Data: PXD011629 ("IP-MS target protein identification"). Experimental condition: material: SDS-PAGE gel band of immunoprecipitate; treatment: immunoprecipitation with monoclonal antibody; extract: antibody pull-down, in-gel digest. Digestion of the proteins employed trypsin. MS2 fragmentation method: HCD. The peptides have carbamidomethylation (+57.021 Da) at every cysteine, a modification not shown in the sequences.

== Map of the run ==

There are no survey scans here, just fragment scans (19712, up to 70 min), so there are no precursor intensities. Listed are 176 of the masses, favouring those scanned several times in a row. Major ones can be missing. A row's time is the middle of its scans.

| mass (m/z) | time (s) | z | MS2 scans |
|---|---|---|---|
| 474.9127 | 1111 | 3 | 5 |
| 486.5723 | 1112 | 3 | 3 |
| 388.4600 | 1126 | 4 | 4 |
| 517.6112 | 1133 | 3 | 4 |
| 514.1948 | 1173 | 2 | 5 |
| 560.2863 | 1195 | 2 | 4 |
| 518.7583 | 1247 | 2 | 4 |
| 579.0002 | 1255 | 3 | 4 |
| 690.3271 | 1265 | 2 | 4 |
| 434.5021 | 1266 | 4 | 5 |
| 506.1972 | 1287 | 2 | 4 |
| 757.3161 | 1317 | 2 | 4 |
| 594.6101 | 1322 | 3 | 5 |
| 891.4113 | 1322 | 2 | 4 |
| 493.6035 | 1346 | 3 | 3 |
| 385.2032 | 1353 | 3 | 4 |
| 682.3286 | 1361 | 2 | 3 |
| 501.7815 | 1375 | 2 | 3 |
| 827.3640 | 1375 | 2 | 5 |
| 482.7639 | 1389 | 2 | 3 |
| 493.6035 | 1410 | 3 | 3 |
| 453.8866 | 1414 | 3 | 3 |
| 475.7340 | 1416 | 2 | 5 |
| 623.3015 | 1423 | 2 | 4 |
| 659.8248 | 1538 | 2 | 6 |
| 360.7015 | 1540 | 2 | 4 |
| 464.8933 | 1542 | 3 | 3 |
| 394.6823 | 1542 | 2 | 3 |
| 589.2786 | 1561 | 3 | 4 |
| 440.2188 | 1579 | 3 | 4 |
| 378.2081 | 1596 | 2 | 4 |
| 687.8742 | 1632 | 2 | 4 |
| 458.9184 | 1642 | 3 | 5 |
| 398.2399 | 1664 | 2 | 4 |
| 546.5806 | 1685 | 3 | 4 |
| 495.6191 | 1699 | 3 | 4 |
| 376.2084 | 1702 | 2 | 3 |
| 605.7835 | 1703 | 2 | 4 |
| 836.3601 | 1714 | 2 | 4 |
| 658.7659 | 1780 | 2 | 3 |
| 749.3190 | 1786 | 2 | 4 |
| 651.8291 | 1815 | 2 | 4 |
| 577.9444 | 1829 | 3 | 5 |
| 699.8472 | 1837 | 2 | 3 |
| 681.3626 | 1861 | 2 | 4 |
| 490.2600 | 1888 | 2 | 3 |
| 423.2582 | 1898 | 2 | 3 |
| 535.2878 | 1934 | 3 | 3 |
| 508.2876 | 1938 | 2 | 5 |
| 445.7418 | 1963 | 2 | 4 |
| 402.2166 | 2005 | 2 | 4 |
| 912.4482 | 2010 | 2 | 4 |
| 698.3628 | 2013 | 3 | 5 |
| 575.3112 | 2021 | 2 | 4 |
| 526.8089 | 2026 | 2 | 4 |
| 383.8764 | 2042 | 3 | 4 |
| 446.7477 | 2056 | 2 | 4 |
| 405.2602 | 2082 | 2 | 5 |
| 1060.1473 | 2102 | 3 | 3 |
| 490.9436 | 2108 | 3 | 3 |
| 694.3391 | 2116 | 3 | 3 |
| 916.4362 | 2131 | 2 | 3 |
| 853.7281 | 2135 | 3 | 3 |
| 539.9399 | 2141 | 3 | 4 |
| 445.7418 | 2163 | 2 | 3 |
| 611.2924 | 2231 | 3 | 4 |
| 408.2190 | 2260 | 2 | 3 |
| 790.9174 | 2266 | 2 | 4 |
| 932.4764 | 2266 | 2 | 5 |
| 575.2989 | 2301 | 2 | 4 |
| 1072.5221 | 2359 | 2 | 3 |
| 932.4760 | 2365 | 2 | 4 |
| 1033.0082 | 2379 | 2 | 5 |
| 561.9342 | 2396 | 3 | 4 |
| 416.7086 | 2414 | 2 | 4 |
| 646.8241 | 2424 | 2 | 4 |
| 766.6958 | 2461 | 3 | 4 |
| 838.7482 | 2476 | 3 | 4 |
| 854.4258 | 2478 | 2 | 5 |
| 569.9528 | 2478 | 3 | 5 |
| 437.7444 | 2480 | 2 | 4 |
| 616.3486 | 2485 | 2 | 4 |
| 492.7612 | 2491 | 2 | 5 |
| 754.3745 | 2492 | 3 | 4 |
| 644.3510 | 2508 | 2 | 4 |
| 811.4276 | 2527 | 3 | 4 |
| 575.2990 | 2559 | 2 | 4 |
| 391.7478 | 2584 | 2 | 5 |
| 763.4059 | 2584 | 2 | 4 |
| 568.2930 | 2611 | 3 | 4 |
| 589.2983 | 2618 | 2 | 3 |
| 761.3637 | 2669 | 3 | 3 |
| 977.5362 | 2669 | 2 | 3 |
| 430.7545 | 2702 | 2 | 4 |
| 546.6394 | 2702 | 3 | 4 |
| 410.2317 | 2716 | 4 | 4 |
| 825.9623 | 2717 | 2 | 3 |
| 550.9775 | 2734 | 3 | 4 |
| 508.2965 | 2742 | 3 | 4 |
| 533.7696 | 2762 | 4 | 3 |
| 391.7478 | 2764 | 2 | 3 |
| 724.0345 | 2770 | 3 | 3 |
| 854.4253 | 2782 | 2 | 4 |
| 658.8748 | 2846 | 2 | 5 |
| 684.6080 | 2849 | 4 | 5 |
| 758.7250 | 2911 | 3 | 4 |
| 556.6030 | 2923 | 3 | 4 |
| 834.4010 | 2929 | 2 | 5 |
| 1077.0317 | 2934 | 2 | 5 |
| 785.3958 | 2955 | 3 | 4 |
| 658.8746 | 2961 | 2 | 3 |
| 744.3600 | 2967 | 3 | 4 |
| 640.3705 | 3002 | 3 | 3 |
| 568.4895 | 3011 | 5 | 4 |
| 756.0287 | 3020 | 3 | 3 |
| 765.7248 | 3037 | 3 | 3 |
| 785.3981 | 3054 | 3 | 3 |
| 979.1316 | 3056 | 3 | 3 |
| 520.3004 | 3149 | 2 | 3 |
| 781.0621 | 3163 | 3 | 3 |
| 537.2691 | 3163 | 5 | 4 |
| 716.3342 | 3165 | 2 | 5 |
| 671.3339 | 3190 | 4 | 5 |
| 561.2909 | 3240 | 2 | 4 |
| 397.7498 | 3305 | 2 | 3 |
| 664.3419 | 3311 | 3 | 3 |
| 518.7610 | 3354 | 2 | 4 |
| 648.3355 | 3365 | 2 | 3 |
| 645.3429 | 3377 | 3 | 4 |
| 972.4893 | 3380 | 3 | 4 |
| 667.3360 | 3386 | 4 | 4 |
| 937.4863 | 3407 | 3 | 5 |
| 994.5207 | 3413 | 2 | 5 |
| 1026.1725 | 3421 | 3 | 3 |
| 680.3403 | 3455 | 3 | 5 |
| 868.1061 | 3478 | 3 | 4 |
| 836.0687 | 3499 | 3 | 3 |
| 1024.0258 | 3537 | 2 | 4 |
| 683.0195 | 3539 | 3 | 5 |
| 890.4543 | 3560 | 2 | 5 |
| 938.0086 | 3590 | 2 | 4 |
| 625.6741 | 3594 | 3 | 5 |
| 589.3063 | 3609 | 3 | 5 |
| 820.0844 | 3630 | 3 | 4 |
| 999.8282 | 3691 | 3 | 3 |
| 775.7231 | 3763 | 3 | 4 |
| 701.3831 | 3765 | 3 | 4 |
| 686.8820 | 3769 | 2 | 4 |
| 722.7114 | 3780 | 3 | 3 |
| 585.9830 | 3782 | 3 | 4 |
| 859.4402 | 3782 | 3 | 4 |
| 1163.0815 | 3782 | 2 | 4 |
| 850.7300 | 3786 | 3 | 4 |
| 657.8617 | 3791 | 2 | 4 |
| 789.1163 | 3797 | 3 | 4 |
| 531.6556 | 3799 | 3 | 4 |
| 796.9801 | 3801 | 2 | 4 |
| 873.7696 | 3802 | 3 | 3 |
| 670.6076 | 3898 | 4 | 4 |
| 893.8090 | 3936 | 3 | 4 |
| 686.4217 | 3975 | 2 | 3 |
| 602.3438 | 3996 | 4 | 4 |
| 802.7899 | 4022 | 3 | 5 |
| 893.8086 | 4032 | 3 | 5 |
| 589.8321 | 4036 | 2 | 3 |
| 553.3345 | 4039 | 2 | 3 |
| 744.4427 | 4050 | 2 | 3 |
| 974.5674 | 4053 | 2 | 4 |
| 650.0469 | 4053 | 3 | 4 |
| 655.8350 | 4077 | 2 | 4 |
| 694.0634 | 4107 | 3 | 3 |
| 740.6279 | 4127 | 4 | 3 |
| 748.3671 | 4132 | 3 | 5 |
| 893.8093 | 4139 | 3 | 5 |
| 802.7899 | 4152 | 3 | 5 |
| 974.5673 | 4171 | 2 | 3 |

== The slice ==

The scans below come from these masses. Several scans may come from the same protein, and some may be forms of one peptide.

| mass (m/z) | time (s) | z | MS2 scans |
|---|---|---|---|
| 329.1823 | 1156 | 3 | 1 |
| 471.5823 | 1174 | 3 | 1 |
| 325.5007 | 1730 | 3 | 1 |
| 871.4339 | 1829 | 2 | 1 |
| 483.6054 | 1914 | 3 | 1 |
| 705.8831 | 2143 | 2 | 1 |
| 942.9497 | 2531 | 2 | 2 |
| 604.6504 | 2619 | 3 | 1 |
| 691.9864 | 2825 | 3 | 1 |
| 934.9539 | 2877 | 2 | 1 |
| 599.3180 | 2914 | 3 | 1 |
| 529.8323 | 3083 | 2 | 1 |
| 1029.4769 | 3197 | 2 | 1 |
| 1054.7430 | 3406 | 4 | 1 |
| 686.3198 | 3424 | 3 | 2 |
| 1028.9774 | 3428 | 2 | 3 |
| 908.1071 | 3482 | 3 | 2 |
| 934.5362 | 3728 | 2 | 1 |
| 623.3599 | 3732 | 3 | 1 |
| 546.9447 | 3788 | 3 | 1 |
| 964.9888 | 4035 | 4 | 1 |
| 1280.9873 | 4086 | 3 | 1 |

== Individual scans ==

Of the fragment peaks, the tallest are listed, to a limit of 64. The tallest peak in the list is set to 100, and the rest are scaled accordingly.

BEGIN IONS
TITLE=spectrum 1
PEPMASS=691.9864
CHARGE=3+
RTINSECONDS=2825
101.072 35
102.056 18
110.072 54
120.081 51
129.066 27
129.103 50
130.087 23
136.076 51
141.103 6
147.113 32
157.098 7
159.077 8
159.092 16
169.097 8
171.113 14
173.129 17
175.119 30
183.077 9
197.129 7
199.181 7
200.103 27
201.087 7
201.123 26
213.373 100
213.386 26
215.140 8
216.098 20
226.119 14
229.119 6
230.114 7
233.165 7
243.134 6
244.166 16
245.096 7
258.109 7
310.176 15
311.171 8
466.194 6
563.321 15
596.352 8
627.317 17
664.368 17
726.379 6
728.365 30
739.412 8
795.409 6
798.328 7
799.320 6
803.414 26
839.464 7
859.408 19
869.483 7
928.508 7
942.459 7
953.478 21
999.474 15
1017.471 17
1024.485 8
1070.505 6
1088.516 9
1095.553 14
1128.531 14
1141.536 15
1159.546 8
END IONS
Proposed sequence: GAEDDLNTVAAGTMTGM[+15.9949]LYK (0.99)
From: Mitochondrial import inner membrane translocase subunit Tim23 (TIMM23, O14925, Homo sapiens) (or a close relative)
Labelled peaks:
mz,ion
101.072,a2
102.056,Imm-E
129.066,b2
129.103,y1-H2O
130.087,y1-NH3
136.076,Imm-Y
147.113,y1
200.103,internal-AAG
230.114,a3
258.109,b3
310.176,y2
563.321,y5-CH4SO
627.317,y5
664.368,y6-CH4SO
728.365,y6
795.409,y7-CH4SO
798.328,b8-H2O
799.320,b8-NH3
859.408,y7
953.478,y9-CH4SO
999.474,y9-H2O
1017.471,y9
1070.505,y10-H2O
1088.516,y10
1095.553,y11-CH4SO
1141.536,y11-H2O
1159.546,y11

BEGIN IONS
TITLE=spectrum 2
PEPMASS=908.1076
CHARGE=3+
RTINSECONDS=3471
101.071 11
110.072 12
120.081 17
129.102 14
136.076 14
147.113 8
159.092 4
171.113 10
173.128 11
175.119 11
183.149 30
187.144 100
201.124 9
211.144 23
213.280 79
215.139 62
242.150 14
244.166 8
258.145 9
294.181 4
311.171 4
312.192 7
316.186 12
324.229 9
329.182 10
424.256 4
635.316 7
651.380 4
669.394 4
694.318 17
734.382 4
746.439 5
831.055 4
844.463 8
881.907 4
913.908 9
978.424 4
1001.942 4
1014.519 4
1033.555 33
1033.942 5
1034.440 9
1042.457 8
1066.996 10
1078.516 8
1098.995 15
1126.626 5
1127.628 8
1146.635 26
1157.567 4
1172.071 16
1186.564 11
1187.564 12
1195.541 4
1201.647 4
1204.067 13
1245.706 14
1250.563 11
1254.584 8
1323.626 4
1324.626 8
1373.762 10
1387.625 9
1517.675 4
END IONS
Proposed sequence: TLTPIIQEYFEHGDTNEVAEM[+15.9949]LR (0.99)
From: Programmed cell death protein 4 (PDCD4, Q53EL6, Homo sapiens)
Labelled peaks:
mz,ion
101.071,Imm-Q
110.072,Imm-H
120.081,Imm-F
136.076,Imm-Y
171.113,internal-VA
175.119,y1
183.149,internal-PI-CO
187.144,a2
211.144,internal-PI
215.139,b2
242.150,internal-IQ
294.181,internal-LTP-H2O
312.192,internal-LTP
316.186,b3
324.229,internal-PII
635.316,y5
694.318,y12 2+
734.382,y6
881.907,y15-CH4SO 2+
913.908,y15 2+
978.424,y16 2+
1014.519,y9-CH4SO
1033.942,y17-NH3 2+
1034.440,y17-NH3 2+ 13C
1042.457,y17 2+
1066.996,y18-CH4SO 2+
1078.516,y9
1098.995,y18 2+
1172.071,y20-CH4SO 2+
1186.564,y11-CH4SO
1187.564,y11-CH4SO 13C
1195.541,y20-NH3 2+
1204.067,y20 2+
1250.563,y11
1254.584,y21 2+
1323.626,y12-CH4SO
1387.625,y12

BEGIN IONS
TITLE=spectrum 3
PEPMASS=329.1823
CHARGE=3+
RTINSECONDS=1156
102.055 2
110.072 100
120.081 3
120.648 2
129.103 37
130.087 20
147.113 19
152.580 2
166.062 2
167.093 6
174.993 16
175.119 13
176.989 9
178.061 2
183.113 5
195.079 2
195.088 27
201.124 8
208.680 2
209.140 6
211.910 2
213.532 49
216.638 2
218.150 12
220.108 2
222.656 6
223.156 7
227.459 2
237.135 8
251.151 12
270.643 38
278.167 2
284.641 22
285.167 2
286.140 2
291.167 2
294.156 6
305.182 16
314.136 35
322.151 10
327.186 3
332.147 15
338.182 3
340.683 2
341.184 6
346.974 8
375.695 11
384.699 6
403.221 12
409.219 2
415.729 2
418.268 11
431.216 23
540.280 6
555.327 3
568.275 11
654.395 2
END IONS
Proposed sequence: HGHVHLSAK (0.99)
From: Nuclear pore membrane glycoprotein 210 (NUP210, Q8TEM1, Homo sapiens)
Labelled peaks:
mz,ion
110.072,Imm-H
129.103,y1-H2O
130.087,y1-NH3
147.113,y1
167.093,a2
195.088,b2
201.124,y2-NH3
209.140,internal-HV-CO
218.150,y2
223.156,internal-HL-CO
237.135,internal-HV
251.151,internal-HL
278.167,y5 2+
284.641,b5 2+
294.156,internal-GHV
305.182,y3
314.136,b3-H2O
332.147,b3
338.182,internal-HLS
341.184,b6 2+
375.695,b7-H2O 2+
384.699,b7 2+
403.221,a4
409.219,internal-HLSA
418.268,y4
431.216,b4
540.280,a5
555.327,y5
568.275,b5
654.395,y6

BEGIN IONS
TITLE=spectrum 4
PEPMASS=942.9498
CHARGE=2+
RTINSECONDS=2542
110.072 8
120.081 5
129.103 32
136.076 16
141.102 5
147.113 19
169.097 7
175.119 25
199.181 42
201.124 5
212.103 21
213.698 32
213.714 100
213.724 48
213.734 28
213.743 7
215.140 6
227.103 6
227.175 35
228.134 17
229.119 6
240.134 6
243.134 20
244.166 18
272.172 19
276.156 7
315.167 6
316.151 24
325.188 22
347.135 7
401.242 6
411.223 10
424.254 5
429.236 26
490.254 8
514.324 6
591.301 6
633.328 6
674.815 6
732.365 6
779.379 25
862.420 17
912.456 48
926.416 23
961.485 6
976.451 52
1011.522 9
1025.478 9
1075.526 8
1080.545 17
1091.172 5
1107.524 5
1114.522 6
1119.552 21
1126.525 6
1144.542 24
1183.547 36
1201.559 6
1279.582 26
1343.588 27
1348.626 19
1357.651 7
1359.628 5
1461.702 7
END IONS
Proposed sequence: LLSDLCGTVM[+15.9949]STTDVEK (0.99)
From: Programmed cell death protein 4 (PDCD4, Q53EL6, Homo sapiens)
Labelled peaks:
mz,ion
129.103,y1-H2O
147.113,y1
199.181,a2
227.175,b2
276.156,y2
316.151,internal-LSD
401.242,a4
411.223,b4-H2O
429.236,b4
490.254,y4
591.301,y5
779.379,y7
862.420,y8-CH4SO
926.416,y8
961.485,y9-CH4SO
1025.478,y9
1119.552,y11-CH4SO
1126.525,y10
1183.547,y11
1279.582,y12-CH4SO
1343.588,y12

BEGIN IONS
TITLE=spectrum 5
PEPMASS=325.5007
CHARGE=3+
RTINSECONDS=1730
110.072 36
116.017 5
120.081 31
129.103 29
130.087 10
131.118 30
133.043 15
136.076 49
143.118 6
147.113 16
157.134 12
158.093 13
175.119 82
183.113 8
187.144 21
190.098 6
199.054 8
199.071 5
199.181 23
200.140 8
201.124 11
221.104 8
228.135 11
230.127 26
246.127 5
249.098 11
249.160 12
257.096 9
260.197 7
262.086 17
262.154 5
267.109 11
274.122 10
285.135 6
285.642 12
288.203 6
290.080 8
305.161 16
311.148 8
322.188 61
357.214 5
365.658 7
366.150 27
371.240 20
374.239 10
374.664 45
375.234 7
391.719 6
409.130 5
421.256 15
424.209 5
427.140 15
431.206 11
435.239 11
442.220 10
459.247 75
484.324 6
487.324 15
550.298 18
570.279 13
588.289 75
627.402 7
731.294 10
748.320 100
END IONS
Proposed sequence: LLCEHFR (0.99)
From: Aminoacyl tRNA synthase complex-interacting multifunctional protein 2 (AIMP2, Q13155, Homo sapiens)
Labelled peaks:
mz,ion
110.072,Imm-H
120.081,Imm-F
133.043,Imm-C(cam)
158.093,y1-NH3
175.119,y1
199.181,a2
230.127,y3 2+
246.127,internal-LC-CO
249.098,internal-EH-H2O
262.086,internal-CE-CO
267.109,internal-EH
274.122,internal-LC
285.135,internal-HF
285.642,y4-H2O 2+
290.080,internal-CE
305.161,y2-NH3
322.188,y2
365.658,y5-H2O 2+
366.150,y5-NH3 2+
374.664,y5 2+
409.130,internal-CEH-H2O
427.140,internal-CEH
431.206,y6 2+
442.220,y3-NH3
459.247,y3
570.279,y4-H2O
588.289,y4
731.294,y5-NH3
748.320,y5

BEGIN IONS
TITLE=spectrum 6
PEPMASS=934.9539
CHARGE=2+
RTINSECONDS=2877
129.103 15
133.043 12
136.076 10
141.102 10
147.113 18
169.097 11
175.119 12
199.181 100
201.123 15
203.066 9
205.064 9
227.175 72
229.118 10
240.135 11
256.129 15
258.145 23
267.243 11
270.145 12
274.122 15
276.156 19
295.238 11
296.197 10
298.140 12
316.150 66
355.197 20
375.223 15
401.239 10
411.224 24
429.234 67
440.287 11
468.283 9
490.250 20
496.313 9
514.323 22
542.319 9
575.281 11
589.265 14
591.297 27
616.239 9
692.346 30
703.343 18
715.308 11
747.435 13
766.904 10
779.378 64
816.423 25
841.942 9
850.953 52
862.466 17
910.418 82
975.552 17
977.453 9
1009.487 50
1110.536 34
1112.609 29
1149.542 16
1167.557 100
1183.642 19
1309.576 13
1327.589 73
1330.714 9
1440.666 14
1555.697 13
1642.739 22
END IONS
Compared with scan 4, the neutral mass is about 15.99 Da lighter. Shared peaks include that scan's b2, b4, y1, y2, y4, y5 and y7. Moved by the same mass: that scan's y8 to 910.418, y9 to 1009.487, y10 to 1110.536, y11 to 1167.557, y12 to 1327.589.
Proposed sequence: LLSDLCGTVMSTTDVEK (0.99)
From: Programmed cell death protein 4 (PDCD4, Q53EL6, Homo sapiens)
Labelled peaks:
mz,ion
129.103,y1-H2O
133.043,Imm-C(cam)
147.113,y1
199.181,a2
201.123,internal-LS
203.066,internal-SD
227.175,b2
229.118,internal-DL
258.145,y2-H2O
274.122,internal-LC
276.156,y2
296.197,b3-H2O
298.140,internal-LSD-H2O
316.150,internal-LSD
375.223,y3
401.239,a4
411.224,b4-H2O
429.234,b4
490.250,y4
514.323,a5
542.319,b5
575.281,y11-H2O 2+
591.297,y5
692.346,y6
779.378,y7
910.418,y8
1009.487,y9
1110.536,y10
1149.542,y11-H2O
1167.557,y11
1309.576,y12-H2O
1327.589,y12
1440.666,y13
1555.697,y14
1642.739,y15

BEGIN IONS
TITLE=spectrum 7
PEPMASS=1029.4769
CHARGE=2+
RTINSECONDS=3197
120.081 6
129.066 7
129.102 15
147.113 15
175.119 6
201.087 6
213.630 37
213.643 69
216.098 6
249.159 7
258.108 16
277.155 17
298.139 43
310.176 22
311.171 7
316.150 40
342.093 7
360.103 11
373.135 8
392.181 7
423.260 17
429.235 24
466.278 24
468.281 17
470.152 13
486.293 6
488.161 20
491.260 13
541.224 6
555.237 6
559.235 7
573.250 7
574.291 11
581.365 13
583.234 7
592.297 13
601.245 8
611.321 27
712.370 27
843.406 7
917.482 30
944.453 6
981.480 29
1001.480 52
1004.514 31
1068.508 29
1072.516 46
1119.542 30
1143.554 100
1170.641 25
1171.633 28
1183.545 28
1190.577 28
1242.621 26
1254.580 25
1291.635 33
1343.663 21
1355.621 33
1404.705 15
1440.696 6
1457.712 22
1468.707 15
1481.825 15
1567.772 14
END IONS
Against scan 1, this peptide measures about 16.00 Da lighter. The peaks in common include scan 1's b2, b3, y1 and y2. Shifted by that mass: that scan's y5 to 611.321, y6 to 712.370, y7 to 843.406, y9 to 1001.480, y10 to 1072.516.
Proposed sequence: GAEDDLNTVAAGTMTGMLYK (0.99)
From: Mitochondrial import inner membrane translocase subunit Tim23 (TIMM23, O14925, Homo sapiens) (or a close relative)
Labelled peaks:
mz,ion
129.066,b2
129.102,y1-H2O
147.113,y1
258.108,b3
310.176,y2
342.093,internal-EDD-H2O
360.103,internal-EDD
373.135,b4
423.260,y3
470.152,b5-H2O
488.161,b5
573.250,a6
583.234,b6-H2O
601.245,b6
611.321,y5
712.370,y6
843.406,y7
944.453,y8
1001.480,y9
1072.516,y10
1143.554,y11
1242.621,y12
1343.663,y13
1440.696,y14-NH3
1457.712,y14

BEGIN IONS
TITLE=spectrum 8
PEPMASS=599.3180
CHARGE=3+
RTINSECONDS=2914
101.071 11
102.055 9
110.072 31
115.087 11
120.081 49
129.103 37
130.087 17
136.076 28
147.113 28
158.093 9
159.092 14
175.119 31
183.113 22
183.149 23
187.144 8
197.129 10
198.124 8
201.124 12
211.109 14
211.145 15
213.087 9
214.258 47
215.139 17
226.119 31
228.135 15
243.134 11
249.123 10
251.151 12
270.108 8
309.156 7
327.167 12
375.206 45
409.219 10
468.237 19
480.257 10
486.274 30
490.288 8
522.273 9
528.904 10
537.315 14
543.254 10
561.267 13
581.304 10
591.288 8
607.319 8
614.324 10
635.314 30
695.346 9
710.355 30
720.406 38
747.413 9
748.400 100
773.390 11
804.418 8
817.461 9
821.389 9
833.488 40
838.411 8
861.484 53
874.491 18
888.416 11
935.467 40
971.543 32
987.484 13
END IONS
Proposed sequence: YRDTVLLPQTSFPMK (0.99)
From: Isoleucine--tRNA ligase, mitochondrial (IARS2, Q9NSE4, Homo sapiens)
Labelled peaks:
mz,ion
101.071,Imm-Q
120.081,Imm-F
129.103,y1-H2O
130.087,y1-NH3
136.076,Imm-Y
147.113,y1
309.156,b5-H2O 2+
327.167,internal-PQT
375.206,y3
468.237,y8 2+
522.273,y4
561.267,internal-PQTSF
607.319,a5
635.314,b5
710.355,y6
720.406,a6
748.400,b6
821.389,y7-NH3
833.488,a7
838.411,y7
861.484,b7
935.467,y8

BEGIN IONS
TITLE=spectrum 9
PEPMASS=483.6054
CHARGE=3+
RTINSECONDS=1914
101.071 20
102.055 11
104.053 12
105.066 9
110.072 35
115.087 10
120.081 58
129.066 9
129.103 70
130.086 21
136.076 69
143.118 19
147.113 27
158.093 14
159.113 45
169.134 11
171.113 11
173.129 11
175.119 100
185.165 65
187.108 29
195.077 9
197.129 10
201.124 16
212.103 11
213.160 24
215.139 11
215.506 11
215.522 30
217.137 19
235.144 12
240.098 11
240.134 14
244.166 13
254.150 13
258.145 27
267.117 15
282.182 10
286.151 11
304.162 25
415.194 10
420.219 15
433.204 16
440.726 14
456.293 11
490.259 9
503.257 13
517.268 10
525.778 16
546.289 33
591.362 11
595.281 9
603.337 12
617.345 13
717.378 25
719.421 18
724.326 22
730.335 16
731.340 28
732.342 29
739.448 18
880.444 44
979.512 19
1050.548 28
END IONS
Proposed sequence: VLSVAVYNHYKR (0.99)
From: ATP-dependent clpX-like chaperone, mitochondrial (CLPX, O76031, Homo sapiens)
Labelled peaks:
mz,ion
110.072,Imm-H
136.076,Imm-Y
158.093,y1-NH3
175.119,y1
185.165,a2
213.160,b2
240.134,internal-SVA-H2O
258.145,internal-SVA
282.182,b3-H2O
440.726,y6 2+
490.259,y7 2+
517.268,y8-NH3 2+
525.778,y8 2+
603.337,y4
717.378,y5
880.444,y6
979.512,y7
1050.548,y8

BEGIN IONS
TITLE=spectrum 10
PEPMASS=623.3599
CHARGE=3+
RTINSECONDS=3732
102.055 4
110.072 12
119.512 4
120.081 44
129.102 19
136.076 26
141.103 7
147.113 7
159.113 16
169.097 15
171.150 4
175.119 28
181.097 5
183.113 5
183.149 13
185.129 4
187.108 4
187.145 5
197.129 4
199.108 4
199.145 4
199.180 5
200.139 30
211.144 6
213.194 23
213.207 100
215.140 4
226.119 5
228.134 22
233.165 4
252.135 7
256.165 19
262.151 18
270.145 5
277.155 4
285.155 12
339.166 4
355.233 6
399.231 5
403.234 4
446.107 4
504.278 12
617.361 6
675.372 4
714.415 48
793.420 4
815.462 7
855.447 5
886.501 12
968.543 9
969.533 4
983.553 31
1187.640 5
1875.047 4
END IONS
Proposed sequence: NIGVVVVGFPATPIIESR (0.99)
From: Serine palmitoyltransferase 2 (SPTLC2, O15270, Homo sapiens)
Labelled peaks:
mz,ion
102.055,Imm-E
120.081,Imm-F
141.103,internal-PA-CO
169.097,internal-PA
171.150,internal-VV-CO
175.119,y1
181.097,internal-TP-H2O
183.149,internal-PI-CO
199.108,internal-TP
199.145,internal-VV
200.139,a2
211.144,internal-PI
228.134,b2
252.135,internal-PAT-H2O
256.165,internal-GVV
262.151,y2
270.145,internal-PAT
285.155,b3
355.233,internal-GVVV
399.231,y7-H2O 2+
403.234,internal-VVGF
504.278,y4
617.361,y5
714.415,y6
815.462,y7
886.501,y8
983.553,y9
1187.640,y11

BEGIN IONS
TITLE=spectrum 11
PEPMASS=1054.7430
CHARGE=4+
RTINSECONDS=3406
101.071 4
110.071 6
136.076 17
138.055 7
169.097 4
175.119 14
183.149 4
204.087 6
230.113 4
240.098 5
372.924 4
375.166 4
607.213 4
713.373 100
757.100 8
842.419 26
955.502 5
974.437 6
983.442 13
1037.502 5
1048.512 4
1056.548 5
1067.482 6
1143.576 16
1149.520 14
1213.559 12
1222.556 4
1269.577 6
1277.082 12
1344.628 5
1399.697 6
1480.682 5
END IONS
Proposed sequence: ETM[+15.9949]NPHDIVQDAIHNFSPAYQQYTQQSTLEPGPTWR (0.90)
From: Transmembrane protein 184B (TMEM184B, Q9Y519, Homo sapiens)
Labelled peaks:
mz,ion
101.071,Imm-Q
110.071,Imm-H
136.076,Imm-Y
169.097,internal-PA
175.119,y1
230.113,internal-TQ
713.373,y6
842.419,y7
955.502,y8
974.437,b17-H2O 2+
983.442,b17 2+
1056.548,y9
1067.482,b19 2+
1143.576,y10
1277.082,b22 2+
1399.697,y12
1480.682,b13

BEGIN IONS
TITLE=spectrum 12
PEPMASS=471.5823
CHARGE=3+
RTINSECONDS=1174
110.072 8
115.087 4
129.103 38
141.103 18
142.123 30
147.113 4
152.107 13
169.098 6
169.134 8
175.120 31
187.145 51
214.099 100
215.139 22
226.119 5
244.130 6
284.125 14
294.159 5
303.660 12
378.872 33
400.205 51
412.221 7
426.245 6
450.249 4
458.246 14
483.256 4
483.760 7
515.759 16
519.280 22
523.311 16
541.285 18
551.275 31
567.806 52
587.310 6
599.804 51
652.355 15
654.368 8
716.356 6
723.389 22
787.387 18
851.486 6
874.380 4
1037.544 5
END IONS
Proposed sequence: LTPADKAEHM[+15.9949]KR (0.99)
From: Lipid droplet-regulating VLDL assembly factor AUP1 (AUP1, Q9Y679, Homo sapiens)
Labelled peaks:
mz,ion
110.072,Imm-H
175.120,y1
187.145,a2
215.139,b2
284.125,internal-PAD
294.159,y4 2+
400.205,y10 3+
412.221,internal-PADK
426.245,y7-CH4SO 2+
450.249,y3
458.246,y7 2+
483.256,internal-PADKA
483.760,y8-CH4SO 2+
515.759,y8 2+
519.280,y9-CH4SO 2+
523.311,y4-CH4SO
551.275,y9 2+
567.806,y10-CH4SO 2+
587.310,y4
599.804,y10 2+
652.355,y5-CH4SO
716.356,y5
723.389,y6-CH4SO
787.387,y6
851.486,y7-CH4SO
1037.544,y9-CH4SO

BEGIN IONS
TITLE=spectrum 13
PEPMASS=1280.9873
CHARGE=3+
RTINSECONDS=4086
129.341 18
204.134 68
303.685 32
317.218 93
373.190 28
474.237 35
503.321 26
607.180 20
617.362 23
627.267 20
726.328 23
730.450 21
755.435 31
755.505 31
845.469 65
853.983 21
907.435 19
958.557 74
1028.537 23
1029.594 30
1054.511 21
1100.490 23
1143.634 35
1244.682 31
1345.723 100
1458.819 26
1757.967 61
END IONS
Proposed sequence: MIQTPDADLDVTNIIQADEPTTLTTNALDLNSVLGK (0.90)
From: Aminoacyl tRNA synthase complex-interacting multifunctional protein 2 (AIMP2, Q13155, Homo sapiens)
Labelled peaks:
mz,ion
204.134,y2
317.218,y3
373.190,b3
474.237,b4
503.321,y5
617.362,y6
730.450,y7
845.469,y8
958.557,y9
1029.594,y10
1100.490,b10
1143.634,y11
1244.682,y12
1345.723,y13
1458.819,y14
1757.967,y17

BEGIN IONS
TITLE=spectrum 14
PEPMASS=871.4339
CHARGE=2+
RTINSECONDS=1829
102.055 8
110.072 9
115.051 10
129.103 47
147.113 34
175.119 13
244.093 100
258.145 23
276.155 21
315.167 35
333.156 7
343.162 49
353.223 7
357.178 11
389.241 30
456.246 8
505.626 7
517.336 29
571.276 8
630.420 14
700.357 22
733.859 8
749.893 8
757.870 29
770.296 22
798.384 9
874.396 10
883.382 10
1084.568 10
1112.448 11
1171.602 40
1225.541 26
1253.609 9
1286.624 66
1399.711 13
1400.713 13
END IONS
Proposed sequence: GGEVLDSSHDDIKLEK (0.99)
From: ATP-dependent clpX-like chaperone, mitochondrial (CLPX, O76031, Homo sapiens)
Labelled peaks:
mz,ion
102.055,Imm-E
110.072,Imm-H
115.051,b2
129.103,y1-H2O
147.113,y1
244.093,b3
258.145,y2-H2O
276.155,y2
315.167,a4
343.162,b4
389.241,y3
456.246,b5
517.336,y4
571.276,b6
630.420,y5
700.357,y12 2+
733.859,b14 2+
749.893,y13 2+
798.384,b15 2+
1084.568,y9
1112.448,b11
1171.602,y10
1225.541,b12
1286.624,y11
1399.711,y12
1400.713,y12 13C

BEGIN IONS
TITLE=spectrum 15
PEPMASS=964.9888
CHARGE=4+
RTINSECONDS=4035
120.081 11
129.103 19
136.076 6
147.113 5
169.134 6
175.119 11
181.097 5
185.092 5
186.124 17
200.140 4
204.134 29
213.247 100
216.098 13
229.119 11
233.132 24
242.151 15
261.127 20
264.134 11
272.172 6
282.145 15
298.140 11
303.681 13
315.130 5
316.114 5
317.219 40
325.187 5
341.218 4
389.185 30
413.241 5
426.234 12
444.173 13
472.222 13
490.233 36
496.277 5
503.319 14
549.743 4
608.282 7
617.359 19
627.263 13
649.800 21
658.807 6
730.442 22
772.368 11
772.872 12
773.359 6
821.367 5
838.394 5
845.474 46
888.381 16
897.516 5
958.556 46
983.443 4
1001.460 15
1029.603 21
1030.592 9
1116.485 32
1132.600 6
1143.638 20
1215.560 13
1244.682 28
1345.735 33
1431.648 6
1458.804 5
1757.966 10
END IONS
Relative to scan 13, the neutral mass is about 15.99 Da heavier. Shared peaks include scan 13's y8, y9, y10, y11, y12, y13, y14 and y17. Shifted by that mass: that scan's b3 to 389.185, b4 to 490.233, b10 to 1116.485.
Proposed sequence: M[+15.9949]IQTPDADLDVTNIIQADEPTTLTTNALDLNSVLGK (0.99)
From: Aminoacyl tRNA synthase complex-interacting multifunctional protein 2 (AIMP2, Q13155, Homo sapiens)
Labelled peaks:
mz,ion
129.103,y1-H2O
147.113,y1
186.124,y2-H2O
204.134,y2
216.098,internal-TN
229.119,internal-DL
233.132,a2
242.151,internal-IQ
261.127,b2
315.130,internal-QAD
316.114,internal-ADE
317.219,y3
325.187,b3-CH4SO
341.218,internal-NII
389.185,b3
413.241,internal-PTTL
426.234,b4-CH4SO
444.173,internal-QADE
472.222,b4-H2O
490.233,b4
503.319,y5
617.359,y6
627.263,internal-PDADLD
730.442,y7
845.474,y8
888.381,b8
958.556,y9
983.443,b9-H2O
1001.460,b9
1029.603,y10
1116.485,b10
1143.638,y11
1215.560,b11
1244.682,y12
1345.735,y13
1458.804,y14
1757.966,y17

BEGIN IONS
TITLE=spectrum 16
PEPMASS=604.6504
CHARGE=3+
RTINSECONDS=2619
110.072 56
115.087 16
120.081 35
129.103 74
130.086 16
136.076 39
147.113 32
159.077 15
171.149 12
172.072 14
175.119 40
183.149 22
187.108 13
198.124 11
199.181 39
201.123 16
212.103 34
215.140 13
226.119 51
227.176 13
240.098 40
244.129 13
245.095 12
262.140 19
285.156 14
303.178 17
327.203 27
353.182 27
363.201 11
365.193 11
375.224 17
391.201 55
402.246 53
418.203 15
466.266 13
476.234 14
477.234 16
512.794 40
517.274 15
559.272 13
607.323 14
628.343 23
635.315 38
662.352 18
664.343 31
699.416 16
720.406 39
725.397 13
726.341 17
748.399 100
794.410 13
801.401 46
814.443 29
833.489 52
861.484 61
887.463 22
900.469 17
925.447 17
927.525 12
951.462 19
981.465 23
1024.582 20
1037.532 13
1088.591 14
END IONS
Against scan 8, the neutral mass is about 16.00 Da heavier. Recurring here: scan 8's b5, b6, b7 and y1. Shifted by that mass, divided by the ion's charge: scan 8's y3 to 391.201, y8 to 951.462, y8 2+ to 476.234.
Proposed sequence: YRDTVLLPQTSFPM[+15.9949]K (0.90)
From: Isoleucine--tRNA ligase, mitochondrial (IARS2, Q9NSE4, Homo sapiens)
Labelled peaks:
mz,ion
120.081,Imm-F
129.103,y1-H2O
130.086,y1-NH3
136.076,Imm-Y
147.113,y1
327.203,y3-CH4SO
391.201,y3
476.234,y8 2+
607.323,a5
635.315,b5
662.352,y6-CH4SO
720.406,a6
748.399,b6
833.489,a7
861.484,b7
887.463,y8-CH4SO
951.462,y8

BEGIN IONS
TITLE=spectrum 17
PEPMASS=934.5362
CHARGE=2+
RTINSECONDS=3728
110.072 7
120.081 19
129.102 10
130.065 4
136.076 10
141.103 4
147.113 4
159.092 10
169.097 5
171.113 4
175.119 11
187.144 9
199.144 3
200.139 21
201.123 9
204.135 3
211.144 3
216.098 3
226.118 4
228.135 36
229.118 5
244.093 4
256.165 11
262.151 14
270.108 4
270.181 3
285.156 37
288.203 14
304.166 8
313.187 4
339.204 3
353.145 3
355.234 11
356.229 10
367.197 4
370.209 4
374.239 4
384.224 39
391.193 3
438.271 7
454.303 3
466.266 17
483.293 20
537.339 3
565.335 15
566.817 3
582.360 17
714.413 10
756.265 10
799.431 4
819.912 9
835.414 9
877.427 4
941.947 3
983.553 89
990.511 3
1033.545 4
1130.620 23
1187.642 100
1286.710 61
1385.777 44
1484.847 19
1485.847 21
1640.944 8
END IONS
The same neutral mass as scan 10, in a different charge state and at about the same time. Recurring here: that scan's b2, b3, y1, y2, y6, y9 and y11.
Proposed sequence: NIGVVVVGFPATPIIESR (0.99)
From: Serine palmitoyltransferase 2 (SPTLC2, O15270, Homo sapiens)
Labelled peaks:
mz,ion
120.081,Imm-F
141.103,internal-PA-CO
169.097,internal-PA
171.113,internal-IG
175.119,y1
199.144,internal-VV
200.139,a2
211.144,internal-PI
228.135,b2
256.165,internal-GVV
262.151,y2
270.181,internal-IGV
285.156,b3
304.166,internal-VGF
355.234,internal-GVVV
356.229,a4
367.197,b4-NH3
384.224,b4
391.193,y3
466.266,b5-NH3
483.293,b5
565.335,b6-NH3
582.360,b6
714.413,y6
983.553,y9
1130.620,y10
1187.642,y11
1286.710,y12
1385.777,y13
1484.847,y14
1485.847,y14 13C
1640.944,y16

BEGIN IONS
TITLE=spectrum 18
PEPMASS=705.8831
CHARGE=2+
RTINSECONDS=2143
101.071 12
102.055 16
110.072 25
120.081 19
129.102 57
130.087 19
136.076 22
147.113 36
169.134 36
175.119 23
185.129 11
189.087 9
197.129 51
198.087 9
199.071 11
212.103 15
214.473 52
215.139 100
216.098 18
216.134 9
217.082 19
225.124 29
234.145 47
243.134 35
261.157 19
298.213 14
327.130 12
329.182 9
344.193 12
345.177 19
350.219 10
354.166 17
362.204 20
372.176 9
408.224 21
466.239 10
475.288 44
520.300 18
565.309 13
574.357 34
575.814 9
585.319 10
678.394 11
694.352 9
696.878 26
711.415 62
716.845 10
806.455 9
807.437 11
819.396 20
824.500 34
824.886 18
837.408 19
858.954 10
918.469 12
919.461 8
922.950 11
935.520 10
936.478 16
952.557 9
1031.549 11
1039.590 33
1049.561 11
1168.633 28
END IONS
Proposed sequence: ELESQLHVLQSK (0.99)
From: TRAF3-interacting JNK-activating modulator (TRAF3IP3, Q9Y228, Homo sapiens)
Labelled peaks:
mz,ion
101.071,Imm-Q
102.055,a1
110.072,Imm-H
129.102,y1-H2O
130.087,y1-NH3
147.113,y1
189.087,internal-ES-CO
198.087,internal-SQ-H2O
199.071,internal-ES-H2O
215.139,a2
216.098,internal-SQ
216.134,y2-H2O
217.082,internal-ES
225.124,b2-H2O
234.145,y2
243.134,b2
329.182,internal-SQL
344.193,y3-H2O
345.177,y3-NH3
350.219,internal-LHV
354.166,b3-H2O
362.204,y3
372.176,b3
466.239,internal-SQLH
475.288,y4
520.300,y9 2+
574.357,y5
575.814,y10-H2O 2+
696.878,p-H2O 2+
711.415,y6
819.396,b7-H2O
824.500,y7
837.408,b7
918.469,b8-H2O
919.461,b8-NH3
936.478,b8
952.557,y8
1031.549,b9-H2O
1039.590,y9
1049.561,b9
1168.633,y10

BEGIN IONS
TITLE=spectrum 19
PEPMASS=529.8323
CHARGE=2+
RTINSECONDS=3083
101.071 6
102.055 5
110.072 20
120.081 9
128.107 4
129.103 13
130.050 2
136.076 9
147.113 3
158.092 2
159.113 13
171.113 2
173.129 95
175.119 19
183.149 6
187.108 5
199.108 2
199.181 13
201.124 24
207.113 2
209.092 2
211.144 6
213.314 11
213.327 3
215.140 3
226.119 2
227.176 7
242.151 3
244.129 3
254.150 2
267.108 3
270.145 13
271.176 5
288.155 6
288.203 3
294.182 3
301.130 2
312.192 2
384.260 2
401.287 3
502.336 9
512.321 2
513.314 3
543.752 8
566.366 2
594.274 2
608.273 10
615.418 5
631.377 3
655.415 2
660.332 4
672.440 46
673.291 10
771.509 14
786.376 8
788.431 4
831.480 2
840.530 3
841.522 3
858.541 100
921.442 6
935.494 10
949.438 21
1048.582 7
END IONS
Proposed sequence: TVSVGLTLLR (0.99)
From: Nuclear pore membrane glycoprotein 210 (NUP210, Q8TEM1, Homo sapiens)
Labelled peaks:
mz,ion
158.092,y1-NH3
159.113,internal-VS-CO
171.113,internal-GL
173.129,a2
175.119,y1
187.108,internal-VS
201.124,b2
215.140,internal-LT
226.119,internal-SVG-H2O
244.129,internal-SVG
270.145,b3-H2O
271.176,y2-NH3
288.155,b3
288.203,y2
384.260,y3-NH3
401.287,y3
502.336,y4
615.418,y5
655.415,y6-NH3
672.440,y6
771.509,y7
840.530,y8-H2O
841.522,y8-NH3
858.541,y8
Looks chimeric with: ILTPIIFKEENLR [z=3] - b2 227.176, y5 660.332, y6 788.431, y7 935.494, y8 1048.582

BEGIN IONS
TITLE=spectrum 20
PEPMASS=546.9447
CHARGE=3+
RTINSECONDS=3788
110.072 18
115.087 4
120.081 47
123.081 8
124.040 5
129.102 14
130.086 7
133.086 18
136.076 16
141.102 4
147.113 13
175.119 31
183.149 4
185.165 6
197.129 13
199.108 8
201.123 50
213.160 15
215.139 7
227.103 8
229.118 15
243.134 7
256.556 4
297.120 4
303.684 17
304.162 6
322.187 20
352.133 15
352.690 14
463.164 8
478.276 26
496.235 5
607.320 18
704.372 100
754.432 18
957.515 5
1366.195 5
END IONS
Proposed sequence: DLIEFGM[+15.9949]IPEFVGR (0.90)
From: ATP-dependent clpX-like chaperone, mitochondrial (CLPX, O76031, Homo sapiens)
Labelled peaks:
mz,ion
120.081,Imm-F
175.119,y1
199.108,internal-PE-CO
201.123,a2
215.139,internal-IE-CO
227.103,internal-PE
229.118,b2
243.134,internal-IE
304.162,y5 2+
352.133,internal-FGM[+15.9949]
352.690,y6 2+
478.276,y4
607.320,y5
704.372,y6
957.515,y9-CH4SO

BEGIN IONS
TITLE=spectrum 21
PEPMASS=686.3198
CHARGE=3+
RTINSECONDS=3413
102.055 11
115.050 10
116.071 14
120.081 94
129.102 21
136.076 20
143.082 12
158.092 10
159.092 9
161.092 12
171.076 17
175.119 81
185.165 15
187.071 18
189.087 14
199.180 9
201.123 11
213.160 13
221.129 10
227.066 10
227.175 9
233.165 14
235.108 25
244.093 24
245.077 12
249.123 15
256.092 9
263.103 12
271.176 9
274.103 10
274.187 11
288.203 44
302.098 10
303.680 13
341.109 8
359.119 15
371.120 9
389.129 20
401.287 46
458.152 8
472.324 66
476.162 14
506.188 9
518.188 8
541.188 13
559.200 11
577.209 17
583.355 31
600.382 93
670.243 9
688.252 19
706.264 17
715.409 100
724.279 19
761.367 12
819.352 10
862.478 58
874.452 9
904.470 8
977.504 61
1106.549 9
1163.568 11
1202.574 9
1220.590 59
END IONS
Proposed sequence: ADSSESFNMATSPTRGSRR (0.90)
From: DNA replication licensing factor MCM2 (mcm2, A0A0R4IF65, Danio rerio)
Labelled peaks:
mz,ion
102.055,Imm-E
120.081,Imm-F
158.092,y1-NH3
175.119,y1
187.071,b2
256.092,b3-H2O
274.103,b3
559.200,b6-H2O
577.209,b6
706.264,b7-H2O
724.279,b7
Looks chimeric with: STNGDTFLGGEDFDQALLR [z=3] - b2 189.087, y2 288.203, y3 401.287, y4 472.324, y5 600.382, y6 715.409, y7 862.478, y8 977.504, y9 1106.549, y10 1163.568, y11 1220.590

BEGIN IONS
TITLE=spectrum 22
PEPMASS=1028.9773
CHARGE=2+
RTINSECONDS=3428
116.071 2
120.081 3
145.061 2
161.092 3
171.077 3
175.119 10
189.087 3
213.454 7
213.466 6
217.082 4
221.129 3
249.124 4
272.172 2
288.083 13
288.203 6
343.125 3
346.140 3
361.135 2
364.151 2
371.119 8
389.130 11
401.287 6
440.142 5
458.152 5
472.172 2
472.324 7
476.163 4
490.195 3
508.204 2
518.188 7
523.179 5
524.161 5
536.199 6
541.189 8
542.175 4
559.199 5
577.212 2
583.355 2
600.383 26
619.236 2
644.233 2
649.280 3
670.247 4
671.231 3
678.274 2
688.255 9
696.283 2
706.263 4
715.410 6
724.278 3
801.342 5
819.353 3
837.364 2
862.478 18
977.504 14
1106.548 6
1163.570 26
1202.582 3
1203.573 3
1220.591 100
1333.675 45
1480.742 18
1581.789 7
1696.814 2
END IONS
Proposed sequence: STNGDTFLGGEDFDQALLR as its M+1 isotope (0.90)
From: Stress-70 protein, mitochondrial (HSPA9, P38646, Homo sapiens)
Labelled peaks:
mz,ion
120.081,Imm-F
161.092,a2
171.077,b2-H2O
175.119,y1
189.087,b2
217.082,internal-DT
221.129,internal-TF-CO
249.124,internal-TF
288.203,y2
343.125,b4-NH3
346.140,internal-DTF-H2O
364.151,internal-DTF
401.287,y3
458.152,b5-NH3
472.324,y4
559.199,b6-NH3
583.355,y5-NH3
600.383,y5
706.263,b7-NH3
715.410,y6
819.353,b8-NH3
862.478,y7
977.504,y8
1106.548,y9
1163.570,y10
1202.582,y11-H2O
1203.573,y11-NH3
1220.591,y11
1333.675,y12
1480.742,y13
1581.789,y14
1696.814,y15

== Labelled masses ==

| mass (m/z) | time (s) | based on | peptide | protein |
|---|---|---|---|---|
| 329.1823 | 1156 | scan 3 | HGHVHLSAK | NUP210 |
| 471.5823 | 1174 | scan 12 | LTPADKAEHM[+15.9949]KR | AUP1 |
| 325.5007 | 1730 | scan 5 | LLCEHFR | AIMP2 |
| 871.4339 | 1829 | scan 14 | GGEVLDSSHDDIKLEK | CLPX |
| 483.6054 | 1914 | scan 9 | VLSVAVYNHYKR | CLPX |
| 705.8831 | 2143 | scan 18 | ELESQLHVLQSK | TRAF3IP3 |
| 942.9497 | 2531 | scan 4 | LLSDLCGTVM[+15.9949]STTDVEK | PDCD4 |
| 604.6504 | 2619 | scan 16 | YRDTVLLPQTSFPM[+15.9949]K | IARS2 |
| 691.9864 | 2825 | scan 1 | GAEDDLNTVAAGTMTGM[+15.9949]LYK | TIMM23 (or a close relative) |
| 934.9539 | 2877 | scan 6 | LLSDLCGTVMSTTDVEK | PDCD4 |
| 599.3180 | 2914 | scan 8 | YRDTVLLPQTSFPMK | IARS2 |
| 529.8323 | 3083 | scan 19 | TVSVGLTLLR | NUP210 |
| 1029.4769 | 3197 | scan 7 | GAEDDLNTVAAGTMTGMLYK | TIMM23 (or a close relative) |
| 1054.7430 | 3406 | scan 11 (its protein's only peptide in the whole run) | ETM[+15.9949]NPHDIVQDAIHNFSPAYQQYTQQSTLEPGPTWR | TMEM184B (rests on one peptide) |
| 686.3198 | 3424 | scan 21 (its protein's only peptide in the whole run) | ADSSESFNMATSPTRGSRR | mcm2 (rests on one peptide) |
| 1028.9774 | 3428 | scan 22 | STNGDTFLGGEDFDQALLR as its M+1 isotope | HSPA9 |
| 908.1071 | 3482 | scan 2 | TLTPIIQEYFEHGDTNEVAEM[+15.9949]LR | PDCD4 |
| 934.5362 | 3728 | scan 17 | NIGVVVVGFPATPIIESR | SPTLC2 |
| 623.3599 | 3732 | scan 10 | NIGVVVVGFPATPIIESR | SPTLC2 |
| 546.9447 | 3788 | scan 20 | DLIEFGM[+15.9949]IPEFVGR | CLPX |
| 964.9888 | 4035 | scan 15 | M[+15.9949]IQTPDADLDVTNIIQADEPTTLTTNALDLNSVLGK | AIMP2 |
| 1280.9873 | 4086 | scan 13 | MIQTPDADLDVTNIIQADEPTTLTTNALDLNSVLGK | AIMP2 |

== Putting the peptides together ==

- Scans 2, 4 and 6: 2 peptides of Programmed cell death protein 4 (PDCD4, Q53EL6, Homo sapiens). These scans cover residues 167-189 and 222-238 of its 469 residues.
- Scans 3 and 19: 2 peptides of Nuclear pore membrane glycoprotein 210 (NUP210, Q8TEM1, Homo sapiens). These scans cover residues 626-634 and 1448-1457 of its 1887 residues.
- Scans 5, 13 and 15: 2 peptides of Aminoacyl tRNA synthase complex-interacting multifunctional protein 2 (AIMP2, Q13155, Homo sapiens). These scans cover residues 79-114 and 141-147 of its 320 residues.
- Scans 9, 14 and 20: 3 peptides of ATP-dependent clpX-like chaperone, mitochondrial (CLPX, O76031, Homo sapiens). These scans cover residues 189-200, 271-286 and 486-499 of its 633 residues.